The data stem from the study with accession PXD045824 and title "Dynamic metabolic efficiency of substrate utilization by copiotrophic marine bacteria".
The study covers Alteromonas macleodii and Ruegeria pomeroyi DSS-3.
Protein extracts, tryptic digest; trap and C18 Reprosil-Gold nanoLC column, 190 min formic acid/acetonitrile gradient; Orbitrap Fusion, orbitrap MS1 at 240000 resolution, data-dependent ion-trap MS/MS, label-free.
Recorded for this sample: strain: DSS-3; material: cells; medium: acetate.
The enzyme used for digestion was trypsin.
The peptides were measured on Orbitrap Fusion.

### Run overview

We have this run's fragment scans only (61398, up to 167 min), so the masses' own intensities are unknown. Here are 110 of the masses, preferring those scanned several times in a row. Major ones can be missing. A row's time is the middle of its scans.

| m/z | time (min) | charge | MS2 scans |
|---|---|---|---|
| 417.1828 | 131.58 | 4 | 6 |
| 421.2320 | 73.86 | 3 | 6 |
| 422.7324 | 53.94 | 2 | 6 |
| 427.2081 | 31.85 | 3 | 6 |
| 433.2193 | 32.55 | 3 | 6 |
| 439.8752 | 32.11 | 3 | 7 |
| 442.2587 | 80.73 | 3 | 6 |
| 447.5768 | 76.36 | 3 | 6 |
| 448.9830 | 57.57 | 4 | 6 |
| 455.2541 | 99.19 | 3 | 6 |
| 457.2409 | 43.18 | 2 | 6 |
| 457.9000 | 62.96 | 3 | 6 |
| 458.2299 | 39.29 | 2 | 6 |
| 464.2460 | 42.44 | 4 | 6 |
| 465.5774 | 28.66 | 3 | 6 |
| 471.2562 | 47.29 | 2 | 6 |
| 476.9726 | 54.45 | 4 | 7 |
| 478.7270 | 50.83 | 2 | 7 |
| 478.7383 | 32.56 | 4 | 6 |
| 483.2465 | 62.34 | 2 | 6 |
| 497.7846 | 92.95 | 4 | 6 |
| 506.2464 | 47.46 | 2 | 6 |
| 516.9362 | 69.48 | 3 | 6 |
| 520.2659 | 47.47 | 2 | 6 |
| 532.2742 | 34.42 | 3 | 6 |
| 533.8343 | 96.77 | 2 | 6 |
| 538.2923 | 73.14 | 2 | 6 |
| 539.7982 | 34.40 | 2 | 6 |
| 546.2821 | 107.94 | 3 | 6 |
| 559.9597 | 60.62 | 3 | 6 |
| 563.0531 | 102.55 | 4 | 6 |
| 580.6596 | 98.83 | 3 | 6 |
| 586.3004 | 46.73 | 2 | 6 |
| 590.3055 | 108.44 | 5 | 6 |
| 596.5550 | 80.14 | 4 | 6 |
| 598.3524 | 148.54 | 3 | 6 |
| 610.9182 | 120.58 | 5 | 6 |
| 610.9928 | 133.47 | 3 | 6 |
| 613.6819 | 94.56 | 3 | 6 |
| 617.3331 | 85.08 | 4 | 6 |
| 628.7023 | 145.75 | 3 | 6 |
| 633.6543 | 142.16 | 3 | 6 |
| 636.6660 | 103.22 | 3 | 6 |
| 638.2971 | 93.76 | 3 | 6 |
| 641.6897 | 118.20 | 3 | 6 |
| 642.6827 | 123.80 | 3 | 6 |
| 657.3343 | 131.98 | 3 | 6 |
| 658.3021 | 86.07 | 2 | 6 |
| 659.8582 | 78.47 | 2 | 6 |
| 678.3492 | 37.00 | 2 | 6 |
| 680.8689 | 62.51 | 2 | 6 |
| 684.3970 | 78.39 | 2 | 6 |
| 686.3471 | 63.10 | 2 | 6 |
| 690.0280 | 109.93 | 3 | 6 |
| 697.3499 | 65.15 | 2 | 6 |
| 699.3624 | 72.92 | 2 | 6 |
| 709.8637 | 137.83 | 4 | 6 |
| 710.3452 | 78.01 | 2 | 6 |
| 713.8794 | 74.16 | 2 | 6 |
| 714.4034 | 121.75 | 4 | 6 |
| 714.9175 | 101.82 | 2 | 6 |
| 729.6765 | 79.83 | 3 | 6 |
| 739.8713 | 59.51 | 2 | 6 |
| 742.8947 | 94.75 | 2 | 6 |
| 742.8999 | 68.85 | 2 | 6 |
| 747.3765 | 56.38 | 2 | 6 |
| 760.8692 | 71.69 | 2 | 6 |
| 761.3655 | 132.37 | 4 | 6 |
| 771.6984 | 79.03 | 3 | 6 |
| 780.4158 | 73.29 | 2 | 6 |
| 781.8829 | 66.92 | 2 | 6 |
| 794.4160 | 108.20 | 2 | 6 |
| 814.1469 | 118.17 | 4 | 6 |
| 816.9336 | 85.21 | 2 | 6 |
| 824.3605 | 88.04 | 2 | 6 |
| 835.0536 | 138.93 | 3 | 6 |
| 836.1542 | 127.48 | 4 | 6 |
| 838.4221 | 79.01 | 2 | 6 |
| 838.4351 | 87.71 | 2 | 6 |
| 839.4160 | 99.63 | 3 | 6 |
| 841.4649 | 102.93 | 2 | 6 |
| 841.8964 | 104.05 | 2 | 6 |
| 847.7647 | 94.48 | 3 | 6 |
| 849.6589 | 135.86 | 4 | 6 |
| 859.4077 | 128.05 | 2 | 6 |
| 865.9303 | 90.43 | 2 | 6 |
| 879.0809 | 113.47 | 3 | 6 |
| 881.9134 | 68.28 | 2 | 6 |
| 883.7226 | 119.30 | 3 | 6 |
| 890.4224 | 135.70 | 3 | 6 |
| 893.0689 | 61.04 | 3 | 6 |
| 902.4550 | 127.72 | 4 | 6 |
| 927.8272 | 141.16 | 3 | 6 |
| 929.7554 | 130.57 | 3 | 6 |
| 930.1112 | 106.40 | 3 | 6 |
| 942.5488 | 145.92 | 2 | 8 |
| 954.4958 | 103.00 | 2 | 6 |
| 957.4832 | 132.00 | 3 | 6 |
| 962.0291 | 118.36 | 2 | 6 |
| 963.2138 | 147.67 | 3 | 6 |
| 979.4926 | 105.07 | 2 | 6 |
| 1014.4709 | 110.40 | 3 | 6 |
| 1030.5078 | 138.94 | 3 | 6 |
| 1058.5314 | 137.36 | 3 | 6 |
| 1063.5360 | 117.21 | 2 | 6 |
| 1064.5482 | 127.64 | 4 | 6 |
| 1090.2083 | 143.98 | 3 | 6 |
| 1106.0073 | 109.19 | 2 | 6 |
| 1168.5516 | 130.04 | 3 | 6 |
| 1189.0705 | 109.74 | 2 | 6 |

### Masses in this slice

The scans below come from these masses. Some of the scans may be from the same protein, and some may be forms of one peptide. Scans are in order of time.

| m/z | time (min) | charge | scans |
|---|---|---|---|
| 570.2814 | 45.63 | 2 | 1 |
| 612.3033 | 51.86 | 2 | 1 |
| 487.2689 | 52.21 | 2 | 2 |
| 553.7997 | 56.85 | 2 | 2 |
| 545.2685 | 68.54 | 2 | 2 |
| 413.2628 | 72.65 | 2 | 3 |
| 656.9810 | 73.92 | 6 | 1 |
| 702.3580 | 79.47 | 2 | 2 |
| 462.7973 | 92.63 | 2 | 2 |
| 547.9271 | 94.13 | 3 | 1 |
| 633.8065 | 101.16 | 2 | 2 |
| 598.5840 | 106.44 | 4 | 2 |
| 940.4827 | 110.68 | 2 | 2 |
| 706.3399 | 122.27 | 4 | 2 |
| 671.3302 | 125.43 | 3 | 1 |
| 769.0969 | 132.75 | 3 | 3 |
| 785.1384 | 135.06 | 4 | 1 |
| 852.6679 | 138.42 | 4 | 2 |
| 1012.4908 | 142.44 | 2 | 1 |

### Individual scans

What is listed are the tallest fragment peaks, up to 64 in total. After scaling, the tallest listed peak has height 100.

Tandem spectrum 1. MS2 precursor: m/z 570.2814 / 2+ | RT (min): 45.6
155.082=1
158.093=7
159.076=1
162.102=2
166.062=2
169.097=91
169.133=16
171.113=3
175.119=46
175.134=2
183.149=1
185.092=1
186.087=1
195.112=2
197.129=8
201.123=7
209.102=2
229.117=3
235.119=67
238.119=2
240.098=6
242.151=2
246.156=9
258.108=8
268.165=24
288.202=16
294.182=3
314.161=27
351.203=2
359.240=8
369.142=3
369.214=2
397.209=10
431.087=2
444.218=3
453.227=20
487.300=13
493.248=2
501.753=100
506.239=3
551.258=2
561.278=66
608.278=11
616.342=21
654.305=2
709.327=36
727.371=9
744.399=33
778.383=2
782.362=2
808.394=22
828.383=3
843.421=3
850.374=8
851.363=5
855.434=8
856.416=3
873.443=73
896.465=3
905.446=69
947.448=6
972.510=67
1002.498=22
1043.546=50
Matched peaks:
175.119 → y1 +R
551.258 → y5
608.278 → y6 +G
709.327 → y7 +T
808.394 → y8 +V
905.446 → y9 +P
453.227 → y9(2+)
1002.498 → y10 +P
501.753 → y10(2+)
235.119 → b2 +HP
158.093 → y1-NH3
444.218 → y9-H2O(2+)
314.161 → b3-H2O
561.278 → p-H2O(2+)
159.076 → internal TG
169.133 → internal PV-CO
195.112 → internal PP
197.129 → internal PV
201.123 → internal VT
294.182 → internal PPV
First choice: HPPVTGGFGDR
Chance of being right: 0.99
Could also be: n/a
Protein: 5'-deoxynucleotidase (SPO2028, Q5LRU6)

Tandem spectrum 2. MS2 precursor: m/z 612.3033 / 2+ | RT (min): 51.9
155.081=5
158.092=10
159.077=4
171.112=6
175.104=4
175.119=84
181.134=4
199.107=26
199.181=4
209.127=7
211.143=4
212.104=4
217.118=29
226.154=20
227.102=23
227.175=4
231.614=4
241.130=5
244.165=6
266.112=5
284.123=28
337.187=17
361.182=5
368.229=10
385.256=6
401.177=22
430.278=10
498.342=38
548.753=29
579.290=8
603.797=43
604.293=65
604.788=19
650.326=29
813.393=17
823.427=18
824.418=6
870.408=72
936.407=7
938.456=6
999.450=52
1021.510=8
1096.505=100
Matched peaks:
175.119 → y1 +R
430.278 → y4 +AAL
823.427 → y7 +YTE
938.456 → y8 +D
401.177 → b3 +RED
936.407 → b8
158.092 → y1-NH3
603.797 → p-NH3(2+)
First choice: REDYTEAALR
Chance of being right: 0.99
Could also be: n/a
Protein: Uncharacterized protein (SPO3875, Q5LLP7)
Probably co-isolated: KPEGYAFAGER, 2+, precursor 612.81. Ions: b2 226.154, y3 361.182, y5 579.290, y6 650.326, y7 813.393, y8 870.408, y9 999.450, y10 1096.505

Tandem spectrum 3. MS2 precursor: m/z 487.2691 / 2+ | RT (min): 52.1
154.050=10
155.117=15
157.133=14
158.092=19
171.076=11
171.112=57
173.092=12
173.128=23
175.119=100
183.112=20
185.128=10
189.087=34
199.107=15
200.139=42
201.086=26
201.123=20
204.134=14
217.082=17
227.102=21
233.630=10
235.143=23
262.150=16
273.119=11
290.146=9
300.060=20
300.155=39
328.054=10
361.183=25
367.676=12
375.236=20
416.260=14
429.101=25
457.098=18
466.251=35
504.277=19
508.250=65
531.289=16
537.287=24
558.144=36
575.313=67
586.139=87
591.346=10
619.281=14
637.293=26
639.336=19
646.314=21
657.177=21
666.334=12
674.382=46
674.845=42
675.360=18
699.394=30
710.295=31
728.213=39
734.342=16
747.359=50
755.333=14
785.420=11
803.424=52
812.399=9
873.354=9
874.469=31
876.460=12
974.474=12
Matched peaks:
175.119 → y1 +R
262.150 → y2 +S
375.236 → y3 +I
504.277 → y4 +E
575.313 → y5 +A
674.382 → y6 +V
803.424 → y7 +E
874.469 → y8 +A
171.112 → b2 +VA
300.155 → b3 +E
158.092 → y1-NH3
785.420 → y7-H2O
First choice: VAEVAEISR
Chance of being right: 0.99
Could also be: n/a
Protein: Putative hydro-lyase SPO1111 (SPO1111, Q5LUE3)
Probably co-isolated: IAFRPNPEAPGHR, 3+, precursor 487.93. Ions: b2 185.128, y4 466.251, y5 537.287, y6 666.334, b6 699.394, y9 974.474

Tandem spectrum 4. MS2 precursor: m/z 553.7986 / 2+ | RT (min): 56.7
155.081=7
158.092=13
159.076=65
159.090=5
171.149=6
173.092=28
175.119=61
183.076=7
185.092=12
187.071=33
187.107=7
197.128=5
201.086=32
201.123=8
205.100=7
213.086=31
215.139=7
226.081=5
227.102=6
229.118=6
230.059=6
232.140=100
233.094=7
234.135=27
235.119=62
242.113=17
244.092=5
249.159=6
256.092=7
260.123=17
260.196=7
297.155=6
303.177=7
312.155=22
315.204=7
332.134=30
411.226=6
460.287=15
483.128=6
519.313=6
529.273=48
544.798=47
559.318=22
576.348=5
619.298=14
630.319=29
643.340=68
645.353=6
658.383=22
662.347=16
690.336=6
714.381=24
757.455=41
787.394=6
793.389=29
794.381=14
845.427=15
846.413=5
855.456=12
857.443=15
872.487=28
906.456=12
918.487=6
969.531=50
Matched peaks:
175.119 → y1 +R
232.140 → y2 +G
559.318 → y5 +LVD
658.383 → y6 +V
757.455 → y7 +V
872.487 → y8 +D
969.531 → y9 +P
235.119 → b2 +HP
158.092 → y1-NH3
855.456 → y8-NH3
332.134 → b3-H2O
857.443 → b8-H2O
544.798 → p-H2O(2+)
185.092 → internal PD-CO
213.086 → internal PD
312.155 → internal PDV
411.226 → internal PDVV
First choice: HPDVVLVDGR
Chance of being right: 0.99
Could also be: n/a
Protein: Class I SAM-dependent methyltransferase (SPO2022, Q5LRV1)

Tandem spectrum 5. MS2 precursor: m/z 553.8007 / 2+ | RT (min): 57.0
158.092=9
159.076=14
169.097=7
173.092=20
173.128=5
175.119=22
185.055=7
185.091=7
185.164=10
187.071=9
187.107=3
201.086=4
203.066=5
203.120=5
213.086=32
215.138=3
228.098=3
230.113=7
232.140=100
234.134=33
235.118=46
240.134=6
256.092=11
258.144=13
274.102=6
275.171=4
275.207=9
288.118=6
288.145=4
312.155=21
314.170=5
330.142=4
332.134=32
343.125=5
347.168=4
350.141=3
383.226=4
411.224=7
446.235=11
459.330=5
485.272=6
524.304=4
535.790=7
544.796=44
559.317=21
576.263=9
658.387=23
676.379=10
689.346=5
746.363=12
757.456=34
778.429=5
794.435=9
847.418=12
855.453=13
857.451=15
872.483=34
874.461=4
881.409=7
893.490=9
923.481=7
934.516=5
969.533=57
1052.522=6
The same precursor as scan 4 and at about the same time. The peaks in common include scan 4's b2, y1, y2, y5, y6, y7, y8 and y9.
Matched peaks:
175.119 → y1 +R
232.140 → y2 +G
347.168 → y3 +D
446.235 → y4 +V
559.317 → y5 +L
658.387 → y6 +V
757.456 → y7 +V
872.483 → y8 +D
969.533 → y9 +P
485.272 → y9(2+)
235.118 → b2 +HP
350.141 → b3 +D
158.092 → y1-NH3
330.142 → y3-NH3
855.453 → y8-NH3
332.134 → b3-H2O
857.451 → b8-H2O
544.796 → p-H2O(2+)
185.091 → internal PD-CO
213.086 → internal PD
312.155 → internal PDV
314.170 → internal DVV
411.224 → internal PDVV
524.304 → internal PDVVL
First choice: HPDVVLVDGR
Chance of being right: 0.99
Could also be: n/a
Protein: Class I SAM-dependent methyltransferase (SPO2022, Q5LRV1)
Probably co-isolated: TADSASAEEGYDALKK, 3+, precursor 552.60. Ions: b2 173.092, y2 275.207, b3 288.118, y4 459.330, y7 794.435, y8 923.481, y9 1052.522

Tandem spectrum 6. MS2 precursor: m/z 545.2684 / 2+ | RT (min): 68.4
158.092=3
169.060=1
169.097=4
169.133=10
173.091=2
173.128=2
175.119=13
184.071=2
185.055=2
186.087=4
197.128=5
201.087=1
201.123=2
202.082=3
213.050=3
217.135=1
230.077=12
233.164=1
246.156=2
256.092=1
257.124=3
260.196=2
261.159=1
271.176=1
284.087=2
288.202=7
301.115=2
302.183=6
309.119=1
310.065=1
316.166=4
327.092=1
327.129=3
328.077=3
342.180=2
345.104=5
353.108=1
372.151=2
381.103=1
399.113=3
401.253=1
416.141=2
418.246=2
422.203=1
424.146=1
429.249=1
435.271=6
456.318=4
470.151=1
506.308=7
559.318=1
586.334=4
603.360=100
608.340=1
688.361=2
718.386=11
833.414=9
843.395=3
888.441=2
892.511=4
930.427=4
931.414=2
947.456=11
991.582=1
Matched peaks:
175.119 → y1 +R
288.202 → y2 +L
435.271 → y3 +F
506.308 → y4 +A
603.360 → y5 +P
302.183 → y5(2+)
718.386 → y6 +D
833.414 → y7 +D
947.456 → y8 +N
257.124 → b3 +AAN
372.151 → b4 +D
158.092 → y1-NH3
271.176 → y2-NH3
418.246 → y3-NH3
586.334 → y5-NH3
930.427 → y8-NH3
470.151 → b5-NH3
169.097 → internal PA
186.087 → internal AN
202.082 → internal ND-CO
230.077 → internal ND
233.164 → internal FL-CO
261.159 → internal FL
301.115 → internal AND
316.166 → internal PAF
345.104 → internal NDD
416.141 → internal ANDD
429.249 → internal PAFL
First choice: AANDDPAFLR
Chance of being right: 0.99
Could also be: n/a
Protein: Phosphoglycerate mutase family protein (SPO1970, Q5LS00)

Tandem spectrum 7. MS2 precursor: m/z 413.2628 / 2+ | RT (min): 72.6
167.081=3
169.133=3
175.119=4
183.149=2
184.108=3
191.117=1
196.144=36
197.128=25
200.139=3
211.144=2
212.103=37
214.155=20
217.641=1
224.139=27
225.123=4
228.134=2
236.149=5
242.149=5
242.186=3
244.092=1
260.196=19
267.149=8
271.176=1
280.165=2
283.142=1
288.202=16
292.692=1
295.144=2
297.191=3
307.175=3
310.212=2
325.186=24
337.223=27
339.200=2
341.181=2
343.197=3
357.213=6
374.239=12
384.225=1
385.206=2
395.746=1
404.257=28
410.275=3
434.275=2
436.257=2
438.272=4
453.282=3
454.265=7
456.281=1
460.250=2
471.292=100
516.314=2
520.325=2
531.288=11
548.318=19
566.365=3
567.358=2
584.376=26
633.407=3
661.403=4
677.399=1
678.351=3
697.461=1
Matched peaks:
260.196 → y2 +LK
374.239 → y3 +N
471.292 → y4 +P
236.149 → y4(2+)
584.376 → y5 +I
292.692 → y5(2+)
697.461 → y6 +I
242.149 → b2 +QI
242.186 → y2-H2O
357.213 → y3-NH3
453.282 → y4-H2O
454.265 → y4-NH3
224.139 → b2-H2O
225.123 → b2-NH3
337.223 → b3-H2O
434.275 → b4-H2O
548.318 → b5-H2O
661.403 → b6-H2O
214.155 → a2
404.257 → p-H2O(2+)
183.149 → internal IP-CO
184.108 → internal PN-CO
200.139 → internal NL-CO
211.144 → internal IP
212.103 → internal PN
228.134 → internal NL
325.186 → internal IPN
438.272 → internal IIPN
First choice: QIIPNLK
Chance of being right: 0.99
Could also be: n/a
Protein: inorganic diphosphatase (ppaC, Q5LNQ6)

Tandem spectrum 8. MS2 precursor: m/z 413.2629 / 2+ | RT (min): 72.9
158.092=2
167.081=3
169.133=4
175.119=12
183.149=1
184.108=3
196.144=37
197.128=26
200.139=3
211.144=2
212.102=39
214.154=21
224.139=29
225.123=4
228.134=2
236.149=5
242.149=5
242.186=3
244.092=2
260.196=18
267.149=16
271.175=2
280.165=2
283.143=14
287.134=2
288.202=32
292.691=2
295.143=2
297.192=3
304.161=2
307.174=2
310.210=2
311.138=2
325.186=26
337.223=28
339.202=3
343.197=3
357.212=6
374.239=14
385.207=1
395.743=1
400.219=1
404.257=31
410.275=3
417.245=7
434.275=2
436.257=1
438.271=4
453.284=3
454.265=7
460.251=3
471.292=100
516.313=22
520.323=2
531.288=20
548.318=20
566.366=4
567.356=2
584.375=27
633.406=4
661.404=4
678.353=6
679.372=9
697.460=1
The same precursor as scan 7 and at about the same time. Shared peaks include that scan's b2, y2, y3, y4, y4(2+), y5, y5(2+) and y6.
Matched peaks:
260.196 → y2 +LK
374.239 → y3 +N
471.292 → y4 +P
236.149 → y4(2+)
584.375 → y5 +I
292.691 → y5(2+)
697.460 → y6 +I
242.149 → b2 +QI
242.186 → y2-H2O
357.212 → y3-NH3
453.284 → y4-H2O
454.265 → y4-NH3
224.139 → b2-H2O
225.123 → b2-NH3
337.223 → b3-H2O
434.275 → b4-H2O
548.318 → b5-H2O
661.404 → b6-H2O
214.154 → a2
404.257 → p-H2O(2+)
183.149 → internal IP-CO
184.108 → internal PN-CO
200.139 → internal NL-CO
211.144 → internal IP
212.102 → internal PN
228.134 → internal NL
325.186 → internal IPN
438.271 → internal IIPN
First choice: QIIPNLK
Chance of being right: 0.99
Could also be: n/a
Protein: inorganic diphosphatase (ppaC, Q5LNQ6)

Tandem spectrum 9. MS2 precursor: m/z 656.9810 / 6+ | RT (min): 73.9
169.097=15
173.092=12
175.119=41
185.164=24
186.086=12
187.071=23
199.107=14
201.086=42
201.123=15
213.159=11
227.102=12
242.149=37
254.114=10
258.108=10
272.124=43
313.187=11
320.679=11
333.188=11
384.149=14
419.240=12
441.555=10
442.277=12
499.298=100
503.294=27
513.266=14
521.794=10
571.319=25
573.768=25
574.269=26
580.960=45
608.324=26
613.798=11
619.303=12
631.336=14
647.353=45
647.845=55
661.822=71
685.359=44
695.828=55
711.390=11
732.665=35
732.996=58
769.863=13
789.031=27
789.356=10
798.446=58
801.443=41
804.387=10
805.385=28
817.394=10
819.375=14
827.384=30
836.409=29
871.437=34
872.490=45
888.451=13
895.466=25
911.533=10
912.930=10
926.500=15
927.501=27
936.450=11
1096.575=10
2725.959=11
Matched peaks:
175.119 → y1 +R
333.188 → y3 +GT
503.294 → y5 +AV
320.679 → y6(2+) +H
711.390 → y7 +A
661.822 → y13(2+)
441.555 → y13(3+)
580.960 → y17(3+)
619.303 → y18(3+) +D
573.768 → b11(2+)
695.828 → b13(2+) +PF
732.665 → b21(3+)
258.108 → internal GEA
272.124 → internal VDG
419.240 → internal PALH
574.269 → b11(2+) iso1
732.996 → b21(3+) iso1
First choice: HGESQPARPGEPFPHVDGQGDPALHPEGEAQAHAVGTR as its M+1 isotope
Chance of being right: 0.85
Could also be: n/a
Protein: Phosphoglycerate mutase family protein (SPO1970, Q5LS00)

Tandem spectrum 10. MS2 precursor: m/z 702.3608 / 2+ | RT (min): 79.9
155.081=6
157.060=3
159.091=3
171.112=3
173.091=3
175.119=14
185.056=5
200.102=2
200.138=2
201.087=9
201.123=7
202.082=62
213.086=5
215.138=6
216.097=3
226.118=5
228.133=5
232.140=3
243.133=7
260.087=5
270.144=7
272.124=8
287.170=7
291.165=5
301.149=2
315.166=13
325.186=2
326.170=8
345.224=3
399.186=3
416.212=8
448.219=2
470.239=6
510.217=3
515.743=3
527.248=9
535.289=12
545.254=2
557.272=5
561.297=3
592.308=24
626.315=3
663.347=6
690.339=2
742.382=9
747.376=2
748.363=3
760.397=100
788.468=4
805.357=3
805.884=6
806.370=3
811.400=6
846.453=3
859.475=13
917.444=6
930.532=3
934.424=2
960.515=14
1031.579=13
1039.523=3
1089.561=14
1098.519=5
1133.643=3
Matched peaks:
291.165 → y3 +SGK
535.289 → y5 +PF
592.308 → y6 +G
663.347 → y7 +A
760.397 → y8 +P
859.475 → y9 +V
960.515 → y10 +T
1089.561 → y11 +E
202.082 → b2 +SN
315.166 → b3 +I
545.254 → b5 +ET
742.382 → y8-H2O
185.056 → b2-NH3
527.248 → b5-H2O
626.315 → b6-H2O
287.170 → a3
155.081 → internal GP
200.138 → internal NI-CO
201.123 → internal TV
215.138 → internal IE-CO
226.118 → internal PAG
228.133 → internal NI
243.133 → internal IE
325.186 → internal VPAG
470.239 → internal PAGPF
557.272 → internal PAGPFS
First choice: SNIETVPAGPFSGK
Chance of being right: 0.99
Could also be: n/a
Protein: Putative hydro-lyase SPO1111 (SPO1111, Q5LUE3)

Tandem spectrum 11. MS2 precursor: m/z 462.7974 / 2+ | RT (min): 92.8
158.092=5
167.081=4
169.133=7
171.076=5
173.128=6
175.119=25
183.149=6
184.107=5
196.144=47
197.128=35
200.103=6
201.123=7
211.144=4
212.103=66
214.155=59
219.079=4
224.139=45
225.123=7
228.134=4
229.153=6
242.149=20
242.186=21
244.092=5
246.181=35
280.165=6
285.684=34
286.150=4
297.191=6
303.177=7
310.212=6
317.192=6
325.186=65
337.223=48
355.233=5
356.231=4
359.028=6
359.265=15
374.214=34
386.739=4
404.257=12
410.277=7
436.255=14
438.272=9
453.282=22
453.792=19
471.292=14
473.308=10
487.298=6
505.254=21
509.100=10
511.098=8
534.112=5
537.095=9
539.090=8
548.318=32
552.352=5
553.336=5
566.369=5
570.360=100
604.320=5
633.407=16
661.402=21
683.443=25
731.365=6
Compared with scan 8, this peptide measures about 99.07 Da heavier. Shared peaks include scan 8's b2. Moved by the same mass, divided by the ion's charge: scan 8's y2 to 359.265 (y3 here), y3 to 473.308 (y4 here), y4 to 570.360 (y5 here), y4(2+) to 285.684 (y5(2+) here), y5 to 683.443 (y6 here).
Matched peaks:
246.181 → y2 +KV
359.265 → y3 +L
473.308 → y4 +N
570.360 → y5 +P
285.684 → y5(2+)
683.443 → y6 +I
242.149 → b2 +QI
355.233 → b3 +I
404.257 → b7(2+)
229.153 → y2-NH3
553.336 → y5-NH3
224.139 → b2-H2O
225.123 → b2-NH3
337.223 → b3-H2O
548.318 → b5-H2O
661.402 → b6-H2O
214.155 → a2
453.792 → p-H2O(2+)
183.149 → internal IP-CO
184.107 → internal PN-CO
211.144 → internal IP
212.103 → internal PN
228.134 → internal NL
242.186 → internal LK
325.186 → internal IPN
356.231 → internal NLK
438.272 → internal IIPN
453.282 → internal PNLK
First choice: QIIPNLKV
Chance of being right: 0.99
Could also be: n/a
Protein: inorganic diphosphatase (ppaC, Q5LNQ6)

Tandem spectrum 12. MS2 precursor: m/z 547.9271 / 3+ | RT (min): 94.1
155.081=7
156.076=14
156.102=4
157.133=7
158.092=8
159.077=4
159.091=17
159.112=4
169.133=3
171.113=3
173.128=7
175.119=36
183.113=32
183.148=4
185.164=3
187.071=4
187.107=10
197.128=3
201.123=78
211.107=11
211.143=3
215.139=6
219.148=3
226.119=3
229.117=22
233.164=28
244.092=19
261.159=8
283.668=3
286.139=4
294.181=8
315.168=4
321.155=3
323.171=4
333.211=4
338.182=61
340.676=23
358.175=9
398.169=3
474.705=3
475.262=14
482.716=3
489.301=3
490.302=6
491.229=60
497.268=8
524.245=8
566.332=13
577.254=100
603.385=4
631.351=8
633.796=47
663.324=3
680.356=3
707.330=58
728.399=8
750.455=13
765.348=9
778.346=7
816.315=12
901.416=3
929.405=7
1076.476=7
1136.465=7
Matched peaks:
175.119 → y1 +R
338.182 → y2 +Y
524.245 → y4 +GE
340.676 → y5(2+) +R
491.229 → y7(2+) +WD
577.254 → y9(2+) +GD
633.796 → y10(2+) +L
707.330 → y11(2+) +F
229.117 → b2 +EV
158.092 → y1-NH3
321.155 → y2-NH3
663.324 → y5-NH3
778.346 → y6-NH3
482.716 → y7-NH3(2+)
1136.465 → y9-NH3
211.107 → b2-H2O
358.175 → b3-H2O
201.123 → a2
159.077 → internal GE-CO
171.113 → internal LG
187.071 → internal GE
233.164 → internal FL-CO
261.159 → internal FL
286.139 → internal LGD
159.091 → immonium W
First choice: EVFLGDWDRGEYR
Chance of being right: 0.99
Could also be: n/a
Protein: Phosphoglycerate mutase family protein (SPO1970, Q5LS00)

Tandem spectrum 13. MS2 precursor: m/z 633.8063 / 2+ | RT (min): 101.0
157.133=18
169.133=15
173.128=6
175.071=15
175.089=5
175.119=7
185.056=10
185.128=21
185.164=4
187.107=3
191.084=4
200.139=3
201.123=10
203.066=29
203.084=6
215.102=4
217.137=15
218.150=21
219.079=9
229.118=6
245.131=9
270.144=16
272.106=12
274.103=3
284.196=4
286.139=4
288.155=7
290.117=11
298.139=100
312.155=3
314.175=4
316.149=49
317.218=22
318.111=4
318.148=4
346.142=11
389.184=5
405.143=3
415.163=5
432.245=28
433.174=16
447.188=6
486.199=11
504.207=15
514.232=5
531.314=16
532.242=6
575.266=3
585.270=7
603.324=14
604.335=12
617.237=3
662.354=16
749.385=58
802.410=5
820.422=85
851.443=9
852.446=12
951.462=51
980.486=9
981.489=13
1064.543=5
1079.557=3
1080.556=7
Matched peaks:
218.150 → y2 +AK
317.218 → y3 +V
432.245 → y4 +D
531.314 → y5 +V
662.354 → y6 +M
749.385 → y7 +S
820.422 → y8 +A
951.462 → y9 +M
1064.543 → y10 +L
203.066 → b2 +DS
316.149 → b3 +L
447.188 → b4 +M
200.139 → y2-H2O
201.123 → y2-NH3
802.410 → y8-H2O
185.056 → b2-H2O
298.139 → b3-H2O
175.071 → a2
288.155 → a3
175.089 → internal MA-CO
187.107 → internal VD-CO
191.084 → internal SM-CO
203.084 → internal MA
215.102 → internal VD
217.137 → internal LM-CO
219.079 → internal SM
245.131 → internal LM
272.106 → internal MAS-H2O
286.139 → internal DVA
290.117 → internal MAS
318.148 → internal SMV
346.142 → internal MVD
389.184 → internal ASMV
433.174 → internal SMVD
First choice: DSLMASMVDVAK
Chance of being right: 0.99
Could also be: n/a
Protein: inorganic diphosphatase (ppaC, Q5LNQ6)

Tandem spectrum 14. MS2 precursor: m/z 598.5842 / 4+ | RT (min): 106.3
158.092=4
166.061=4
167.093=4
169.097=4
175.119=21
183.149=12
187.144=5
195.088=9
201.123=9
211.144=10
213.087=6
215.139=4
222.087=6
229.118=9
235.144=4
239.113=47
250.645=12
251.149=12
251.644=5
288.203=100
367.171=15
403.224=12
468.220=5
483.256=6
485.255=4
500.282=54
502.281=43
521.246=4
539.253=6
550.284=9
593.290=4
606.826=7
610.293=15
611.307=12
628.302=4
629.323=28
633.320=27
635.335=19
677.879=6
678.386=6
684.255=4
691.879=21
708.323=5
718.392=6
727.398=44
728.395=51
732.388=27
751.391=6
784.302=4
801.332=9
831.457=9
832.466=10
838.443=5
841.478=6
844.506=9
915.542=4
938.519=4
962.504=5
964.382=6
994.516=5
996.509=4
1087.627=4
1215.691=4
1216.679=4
Matched peaks:
175.119 → y1 +R
288.203 → y2 +L
403.224 → y3 +D
500.282 → y4 +P
250.645 → y4(2+)
629.323 → y5 +E
728.395 → y6 +V
841.478 → y7 +L
239.113 → b2 +TH
367.171 → b3 +Q
468.220 → b4 +T
539.253 → b5 +A
610.293 → b6 +A
962.504 → b10
550.284 → b11(2+) +H
606.826 → b12(2+) +L
635.335 → b13(2+) +G
691.879 → b14(2+) +L
727.398 → b15(2+) +A
832.466 → b17(2+) +PL
158.092 → y1-NH3
483.256 → y4-NH3
611.307 → y5-H2O
521.246 → b5-H2O
718.392 → b15-H2O(2+)
169.097 → internal AP
183.149 → internal PL-CO
201.123 → internal VE-CO
211.144 → internal PL
213.087 → internal PD
229.118 → internal VE
251.149 → internal HL
First choice: THQTAAPLAAHLGLAPLVEPDLR
Chance of being right: 0.99
Could also be: n/a
Protein: Phosphoglycerate mutase family protein (SPO1970, Q5LS00)

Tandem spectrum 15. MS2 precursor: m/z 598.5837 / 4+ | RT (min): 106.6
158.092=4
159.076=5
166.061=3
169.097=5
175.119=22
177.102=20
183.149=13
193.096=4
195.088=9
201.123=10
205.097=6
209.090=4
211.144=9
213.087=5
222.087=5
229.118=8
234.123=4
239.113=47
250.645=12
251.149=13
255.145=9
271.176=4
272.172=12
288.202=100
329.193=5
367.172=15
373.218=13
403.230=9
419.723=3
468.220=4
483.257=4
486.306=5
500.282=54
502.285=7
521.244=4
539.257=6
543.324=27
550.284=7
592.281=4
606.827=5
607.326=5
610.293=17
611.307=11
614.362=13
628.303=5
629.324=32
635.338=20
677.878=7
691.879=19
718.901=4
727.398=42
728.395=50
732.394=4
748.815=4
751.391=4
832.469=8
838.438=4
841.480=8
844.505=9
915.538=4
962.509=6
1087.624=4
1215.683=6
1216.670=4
Same precursor as scan 14 and at about the same time. Recurring here: that scan's y1, y2, y3, y4, y4(2+), y5, y6 and y7.
Matched peaks:
175.119 → y1 +R
288.202 → y2 +L
403.230 → y3 +D
500.282 → y4 +P
250.645 → y4(2+)
629.324 → y5 +E
728.395 → y6 +V
841.480 → y7 +L
239.113 → b2 +TH
367.172 → b3 +Q
468.220 → b4 +T
539.257 → b5 +A
610.293 → b6 +A
962.509 → b10
550.284 → b11(2+) +H
606.827 → b12(2+) +L
635.338 → b13(2+) +G
691.879 → b14(2+) +L
727.398 → b15(2+) +A
832.469 → b17(2+) +PL
158.092 → y1-NH3
271.176 → y2-NH3
483.257 → y4-NH3
521.244 → b5-H2O
592.281 → b6-H2O
169.097 → internal AP
183.149 → internal PL-CO
201.123 → internal VE-CO
211.144 → internal PL
213.087 → internal PD
229.118 → internal VE
251.149 → internal HL
607.326 → b12(2+) iso1
First choice: THQTAAPLAAHLGLAPLVEPDLR
Chance of being right: 0.99
Could also be: n/a
Protein: Phosphoglycerate mutase family protein (SPO1970, Q5LS00)

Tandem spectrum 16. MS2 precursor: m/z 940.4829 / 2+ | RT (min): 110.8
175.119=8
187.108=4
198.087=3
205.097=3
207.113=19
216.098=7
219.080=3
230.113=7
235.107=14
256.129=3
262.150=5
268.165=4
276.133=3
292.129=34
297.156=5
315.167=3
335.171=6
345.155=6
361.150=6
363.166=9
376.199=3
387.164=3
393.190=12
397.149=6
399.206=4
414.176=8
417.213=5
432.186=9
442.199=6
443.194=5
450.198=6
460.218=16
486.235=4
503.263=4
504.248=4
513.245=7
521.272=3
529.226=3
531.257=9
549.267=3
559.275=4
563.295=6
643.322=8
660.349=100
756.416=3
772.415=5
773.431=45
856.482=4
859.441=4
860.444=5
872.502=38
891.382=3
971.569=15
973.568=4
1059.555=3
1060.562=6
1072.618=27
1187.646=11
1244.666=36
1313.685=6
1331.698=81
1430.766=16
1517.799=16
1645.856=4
Matched peaks:
175.119 → y1 +R
262.150 → y2 +S
393.190 → y3 +M
563.295 → y5 +GI
660.349 → y6 +P
773.431 → y7 +L
872.502 → y8 +V
971.569 → y9 +V
1072.618 → y10 +T
1187.646 → y11 +D
1244.666 → y12 +G
1331.698 → y13 +S
1430.766 → y14 +V
1517.799 → y15 +S
1645.856 → y17 +GA
235.107 → b2 +SF
292.129 → b3 +G
363.166 → b4 +A
450.198 → b5 +S
549.267 → b6 +V
643.322 → y6-NH3
1313.685 → y13-H2O
345.155 → b4-H2O
432.186 → b5-H2O
531.257 → b6-H2O
891.382 → b10-H2O
207.113 → a2
335.171 → a4
521.272 → a6
187.108 → internal SV
198.087 → internal GAS-H2O
205.097 → internal FG
216.098 → internal GAS
219.080 → internal MS
268.165 → internal LPG
276.133 → internal FGA
315.167 → internal GASV
399.206 → internal PGIM
486.235 → internal PGIMS
First choice: SFGASVSGDTVVLPGIMSR
Chance of being right: 0.99
Could also be: n/a
Protein: inorganic diphosphatase (ppaC, Q5LNQ6)

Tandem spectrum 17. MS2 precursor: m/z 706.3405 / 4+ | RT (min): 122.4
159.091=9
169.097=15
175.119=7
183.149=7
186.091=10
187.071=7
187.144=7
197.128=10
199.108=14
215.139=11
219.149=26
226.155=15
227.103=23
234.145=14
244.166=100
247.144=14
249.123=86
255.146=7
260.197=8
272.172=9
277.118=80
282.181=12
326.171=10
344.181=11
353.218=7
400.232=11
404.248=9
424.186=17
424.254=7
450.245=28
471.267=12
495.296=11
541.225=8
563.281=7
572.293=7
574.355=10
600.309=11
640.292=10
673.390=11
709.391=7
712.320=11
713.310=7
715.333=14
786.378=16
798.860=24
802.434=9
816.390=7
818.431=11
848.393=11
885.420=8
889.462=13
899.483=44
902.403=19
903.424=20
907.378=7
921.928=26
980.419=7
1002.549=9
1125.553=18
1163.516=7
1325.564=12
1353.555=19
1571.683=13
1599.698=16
Matched peaks: none made
First choice: unidentified

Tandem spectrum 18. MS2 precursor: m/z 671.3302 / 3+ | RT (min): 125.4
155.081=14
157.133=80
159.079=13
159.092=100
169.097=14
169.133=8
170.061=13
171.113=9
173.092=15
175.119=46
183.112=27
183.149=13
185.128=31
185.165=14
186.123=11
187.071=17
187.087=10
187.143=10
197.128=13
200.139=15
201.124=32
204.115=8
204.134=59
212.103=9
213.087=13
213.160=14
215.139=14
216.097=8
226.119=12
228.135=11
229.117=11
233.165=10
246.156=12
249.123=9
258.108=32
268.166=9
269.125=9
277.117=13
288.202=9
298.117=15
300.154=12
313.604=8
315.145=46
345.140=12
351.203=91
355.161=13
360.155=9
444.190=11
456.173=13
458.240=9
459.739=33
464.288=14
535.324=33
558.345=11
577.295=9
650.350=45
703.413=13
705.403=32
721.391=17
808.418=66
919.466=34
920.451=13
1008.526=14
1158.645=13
Matched peaks:
204.134 → y2 +GK
351.203 → y3 +F
464.288 → y4 +L
535.324 → y5 +A
268.166 → y5(2+)
650.350 → y6 +D
721.391 → y7 +A
808.418 → y8 +S
185.128 → b2 +AI
186.123 → y2-H2O
459.739 → y9-H2O(2+)
157.133 → a2
155.081 → internal TA-H2O
173.092 → internal TA
187.071 → internal AD
216.097 → internal QS
249.123 → internal EF-CO
258.108 → internal QE
277.117 → internal EF
300.154 → internal DAL
315.145 → internal WQ
345.140 → internal SADA
444.190 → internal WQE
159.092 → immonium W
First choice: AIWQEFETAQSADALFGK
Chance of being right: 0.90
Could also be: n/a
Protein: 5'-deoxynucleotidase (SPO2028, Q5LRU6)

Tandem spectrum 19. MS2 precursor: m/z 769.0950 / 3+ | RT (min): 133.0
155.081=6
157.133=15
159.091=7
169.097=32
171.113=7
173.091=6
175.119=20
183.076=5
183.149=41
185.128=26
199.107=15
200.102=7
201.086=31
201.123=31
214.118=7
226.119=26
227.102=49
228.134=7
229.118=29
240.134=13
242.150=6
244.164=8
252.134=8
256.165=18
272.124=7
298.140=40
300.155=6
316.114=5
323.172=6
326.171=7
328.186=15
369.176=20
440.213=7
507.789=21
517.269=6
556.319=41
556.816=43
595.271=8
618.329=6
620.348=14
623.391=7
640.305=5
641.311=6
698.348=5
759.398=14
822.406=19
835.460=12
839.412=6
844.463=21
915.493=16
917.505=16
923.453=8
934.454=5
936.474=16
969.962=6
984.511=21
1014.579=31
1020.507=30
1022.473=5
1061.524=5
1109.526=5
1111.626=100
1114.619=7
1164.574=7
Matched peaks:
175.119 → y1 +R
1014.579 → y9
507.789 → y9(2+)
1111.626 → y10 +P
556.319 → y10(2+)
185.128 → b2 +LA
256.165 → b3 +A
759.398 → b7
984.511 → b9 +PQ
157.133 → a2
252.134 → internal PPG
323.172 → internal PQP
326.171 → internal VEP
556.816 → y10(2+) iso1
First choice: LAAFQVEPQPIPPGSLMQLIR
Chance of being right: 0.90
Could also be: n/a
Protein: Class I SAM-dependent methyltransferase (SPO2022, Q5LRV1)
Probably co-isolated: DLVVAWMASEADPTSDGAFGLR, 3+, precursor 770.04. Ions: b2 229.118, b3 328.186, y6 620.348, y8 822.406, y9 923.453, y10 1020.507

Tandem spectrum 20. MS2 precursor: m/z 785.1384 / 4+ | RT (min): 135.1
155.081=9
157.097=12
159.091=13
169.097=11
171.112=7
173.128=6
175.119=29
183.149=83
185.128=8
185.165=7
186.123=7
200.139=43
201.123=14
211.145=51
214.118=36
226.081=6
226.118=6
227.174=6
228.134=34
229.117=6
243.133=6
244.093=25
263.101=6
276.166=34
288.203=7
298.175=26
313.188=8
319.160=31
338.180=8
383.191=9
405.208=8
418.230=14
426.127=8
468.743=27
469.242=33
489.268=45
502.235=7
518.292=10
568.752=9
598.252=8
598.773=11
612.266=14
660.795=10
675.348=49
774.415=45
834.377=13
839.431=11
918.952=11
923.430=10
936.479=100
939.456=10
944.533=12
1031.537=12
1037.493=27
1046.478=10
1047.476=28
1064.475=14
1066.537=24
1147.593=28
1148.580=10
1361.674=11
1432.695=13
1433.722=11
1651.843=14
Matched peaks: none made
First choice: no peptide assigned
Seems to contain ions of: GVPISPFDGHGQPYHIAGSDASGIVWAVGDK, 4+, precursor 784.39. Ions: b2 157.097, y3 319.160, y4 418.230, y5 489.268, y6 675.348, y7 774.415, y14 1361.674

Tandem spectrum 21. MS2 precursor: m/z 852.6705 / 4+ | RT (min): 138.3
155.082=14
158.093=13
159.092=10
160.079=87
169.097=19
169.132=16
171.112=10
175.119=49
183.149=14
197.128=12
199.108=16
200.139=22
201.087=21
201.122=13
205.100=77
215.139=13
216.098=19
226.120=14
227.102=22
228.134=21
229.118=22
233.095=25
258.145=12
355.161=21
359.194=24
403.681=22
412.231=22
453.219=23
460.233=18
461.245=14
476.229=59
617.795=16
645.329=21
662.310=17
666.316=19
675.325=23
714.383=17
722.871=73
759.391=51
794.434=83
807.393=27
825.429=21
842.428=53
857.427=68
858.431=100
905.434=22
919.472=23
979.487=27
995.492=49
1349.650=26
Matched peaks: none made
First choice: not identified

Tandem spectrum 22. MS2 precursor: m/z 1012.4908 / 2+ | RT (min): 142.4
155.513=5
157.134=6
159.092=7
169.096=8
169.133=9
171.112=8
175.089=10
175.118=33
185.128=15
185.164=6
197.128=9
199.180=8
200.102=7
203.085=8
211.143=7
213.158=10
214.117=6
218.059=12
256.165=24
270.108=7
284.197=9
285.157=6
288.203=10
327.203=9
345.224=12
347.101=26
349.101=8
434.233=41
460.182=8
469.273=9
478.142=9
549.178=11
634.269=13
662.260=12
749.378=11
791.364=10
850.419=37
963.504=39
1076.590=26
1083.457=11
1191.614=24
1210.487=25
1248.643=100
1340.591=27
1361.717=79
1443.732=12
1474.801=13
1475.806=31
Matched peaks: none made
First choice: no confident match

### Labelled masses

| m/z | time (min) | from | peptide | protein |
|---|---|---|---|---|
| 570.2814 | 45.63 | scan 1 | HPPVTGGFGDR | 5'-deoxynucleotidase (Q5LRU6) |
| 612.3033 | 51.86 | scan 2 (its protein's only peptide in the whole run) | REDYTEAALR | Uncharacterized protein (Q5LLP7) (rests on one peptide) |
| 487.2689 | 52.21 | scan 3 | VAEVAEISR | SPO1111 |
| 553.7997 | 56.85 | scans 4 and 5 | HPDVVLVDGR | Class I SAM-dependent methyltransferase (Q5LRV1) |
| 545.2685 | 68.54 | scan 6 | AANDDPAFLR | Phosphoglycerate mutase family protein (Q5LS00) |
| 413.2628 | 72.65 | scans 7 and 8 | QIIPNLK | ppaC |
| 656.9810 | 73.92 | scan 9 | HGESQPARPGEPFPHVDGQGDPALHPEGEAQAHAVGTR as its M+1 isotope | Phosphoglycerate mutase family protein (Q5LS00) |
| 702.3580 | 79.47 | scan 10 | SNIETVPAGPFSGK | SPO1111 |
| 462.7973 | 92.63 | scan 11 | QIIPNLKV | ppaC |
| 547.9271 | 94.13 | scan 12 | EVFLGDWDRGEYR | Phosphoglycerate mutase family protein (Q5LS00) |
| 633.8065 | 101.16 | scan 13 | DSLMASMVDVAK | ppaC |
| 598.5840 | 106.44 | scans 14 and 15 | THQTAAPLAAHLGLAPLVEPDLR | Phosphoglycerate mutase family protein (Q5LS00) |
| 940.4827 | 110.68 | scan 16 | SFGASVSGDTVVLPGIMSR | ppaC |
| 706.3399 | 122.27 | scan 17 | not assigned | - |
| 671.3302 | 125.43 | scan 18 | AIWQEFETAQSADALFGK | 5'-deoxynucleotidase (Q5LRU6) |
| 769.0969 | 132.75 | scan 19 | LAAFQVEPQPIPPGSLMQLIR | Class I SAM-dependent methyltransferase (Q5LRV1) |
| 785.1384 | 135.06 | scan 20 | not assigned | - |
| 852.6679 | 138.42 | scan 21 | not assigned | - |
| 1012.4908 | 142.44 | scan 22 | not assigned | - |

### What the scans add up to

- Scans 1 and 18: 2 peptides of 5'-deoxynucleotidase (SPO2028, Q5LRU6). These scans cover residues 188-198 and 306-323 of its 386 residues.
- Scans 3 and 10: 2 peptides of Putative hydro-lyase SPO1111 (SPO1111, Q5LUE3). These scans cover residues 151-164 and 177-185 of its 275 residues.
- Scans 4, 5 and 19: 2 peptides of Class I SAM-dependent methyltransferase (SPO2022, Q5LRV1). These scans cover residues 121-130 and 176-196 of its 201 residues.
- Scans 6, 9, 12, 14 and 15: 4 peptides of Phosphoglycerate mutase family protein (SPO1970, Q5LS00). These scans cover residues 24-61, 78-113 and 116-125 of its 218 residues.
- Scans 7, 8, 11, 13 and 16: 4 peptides of inorganic diphosphatase (ppaC, Q5LNQ6). These scans cover residues 232-243, 278-296 and 299-306 of its 306 residues.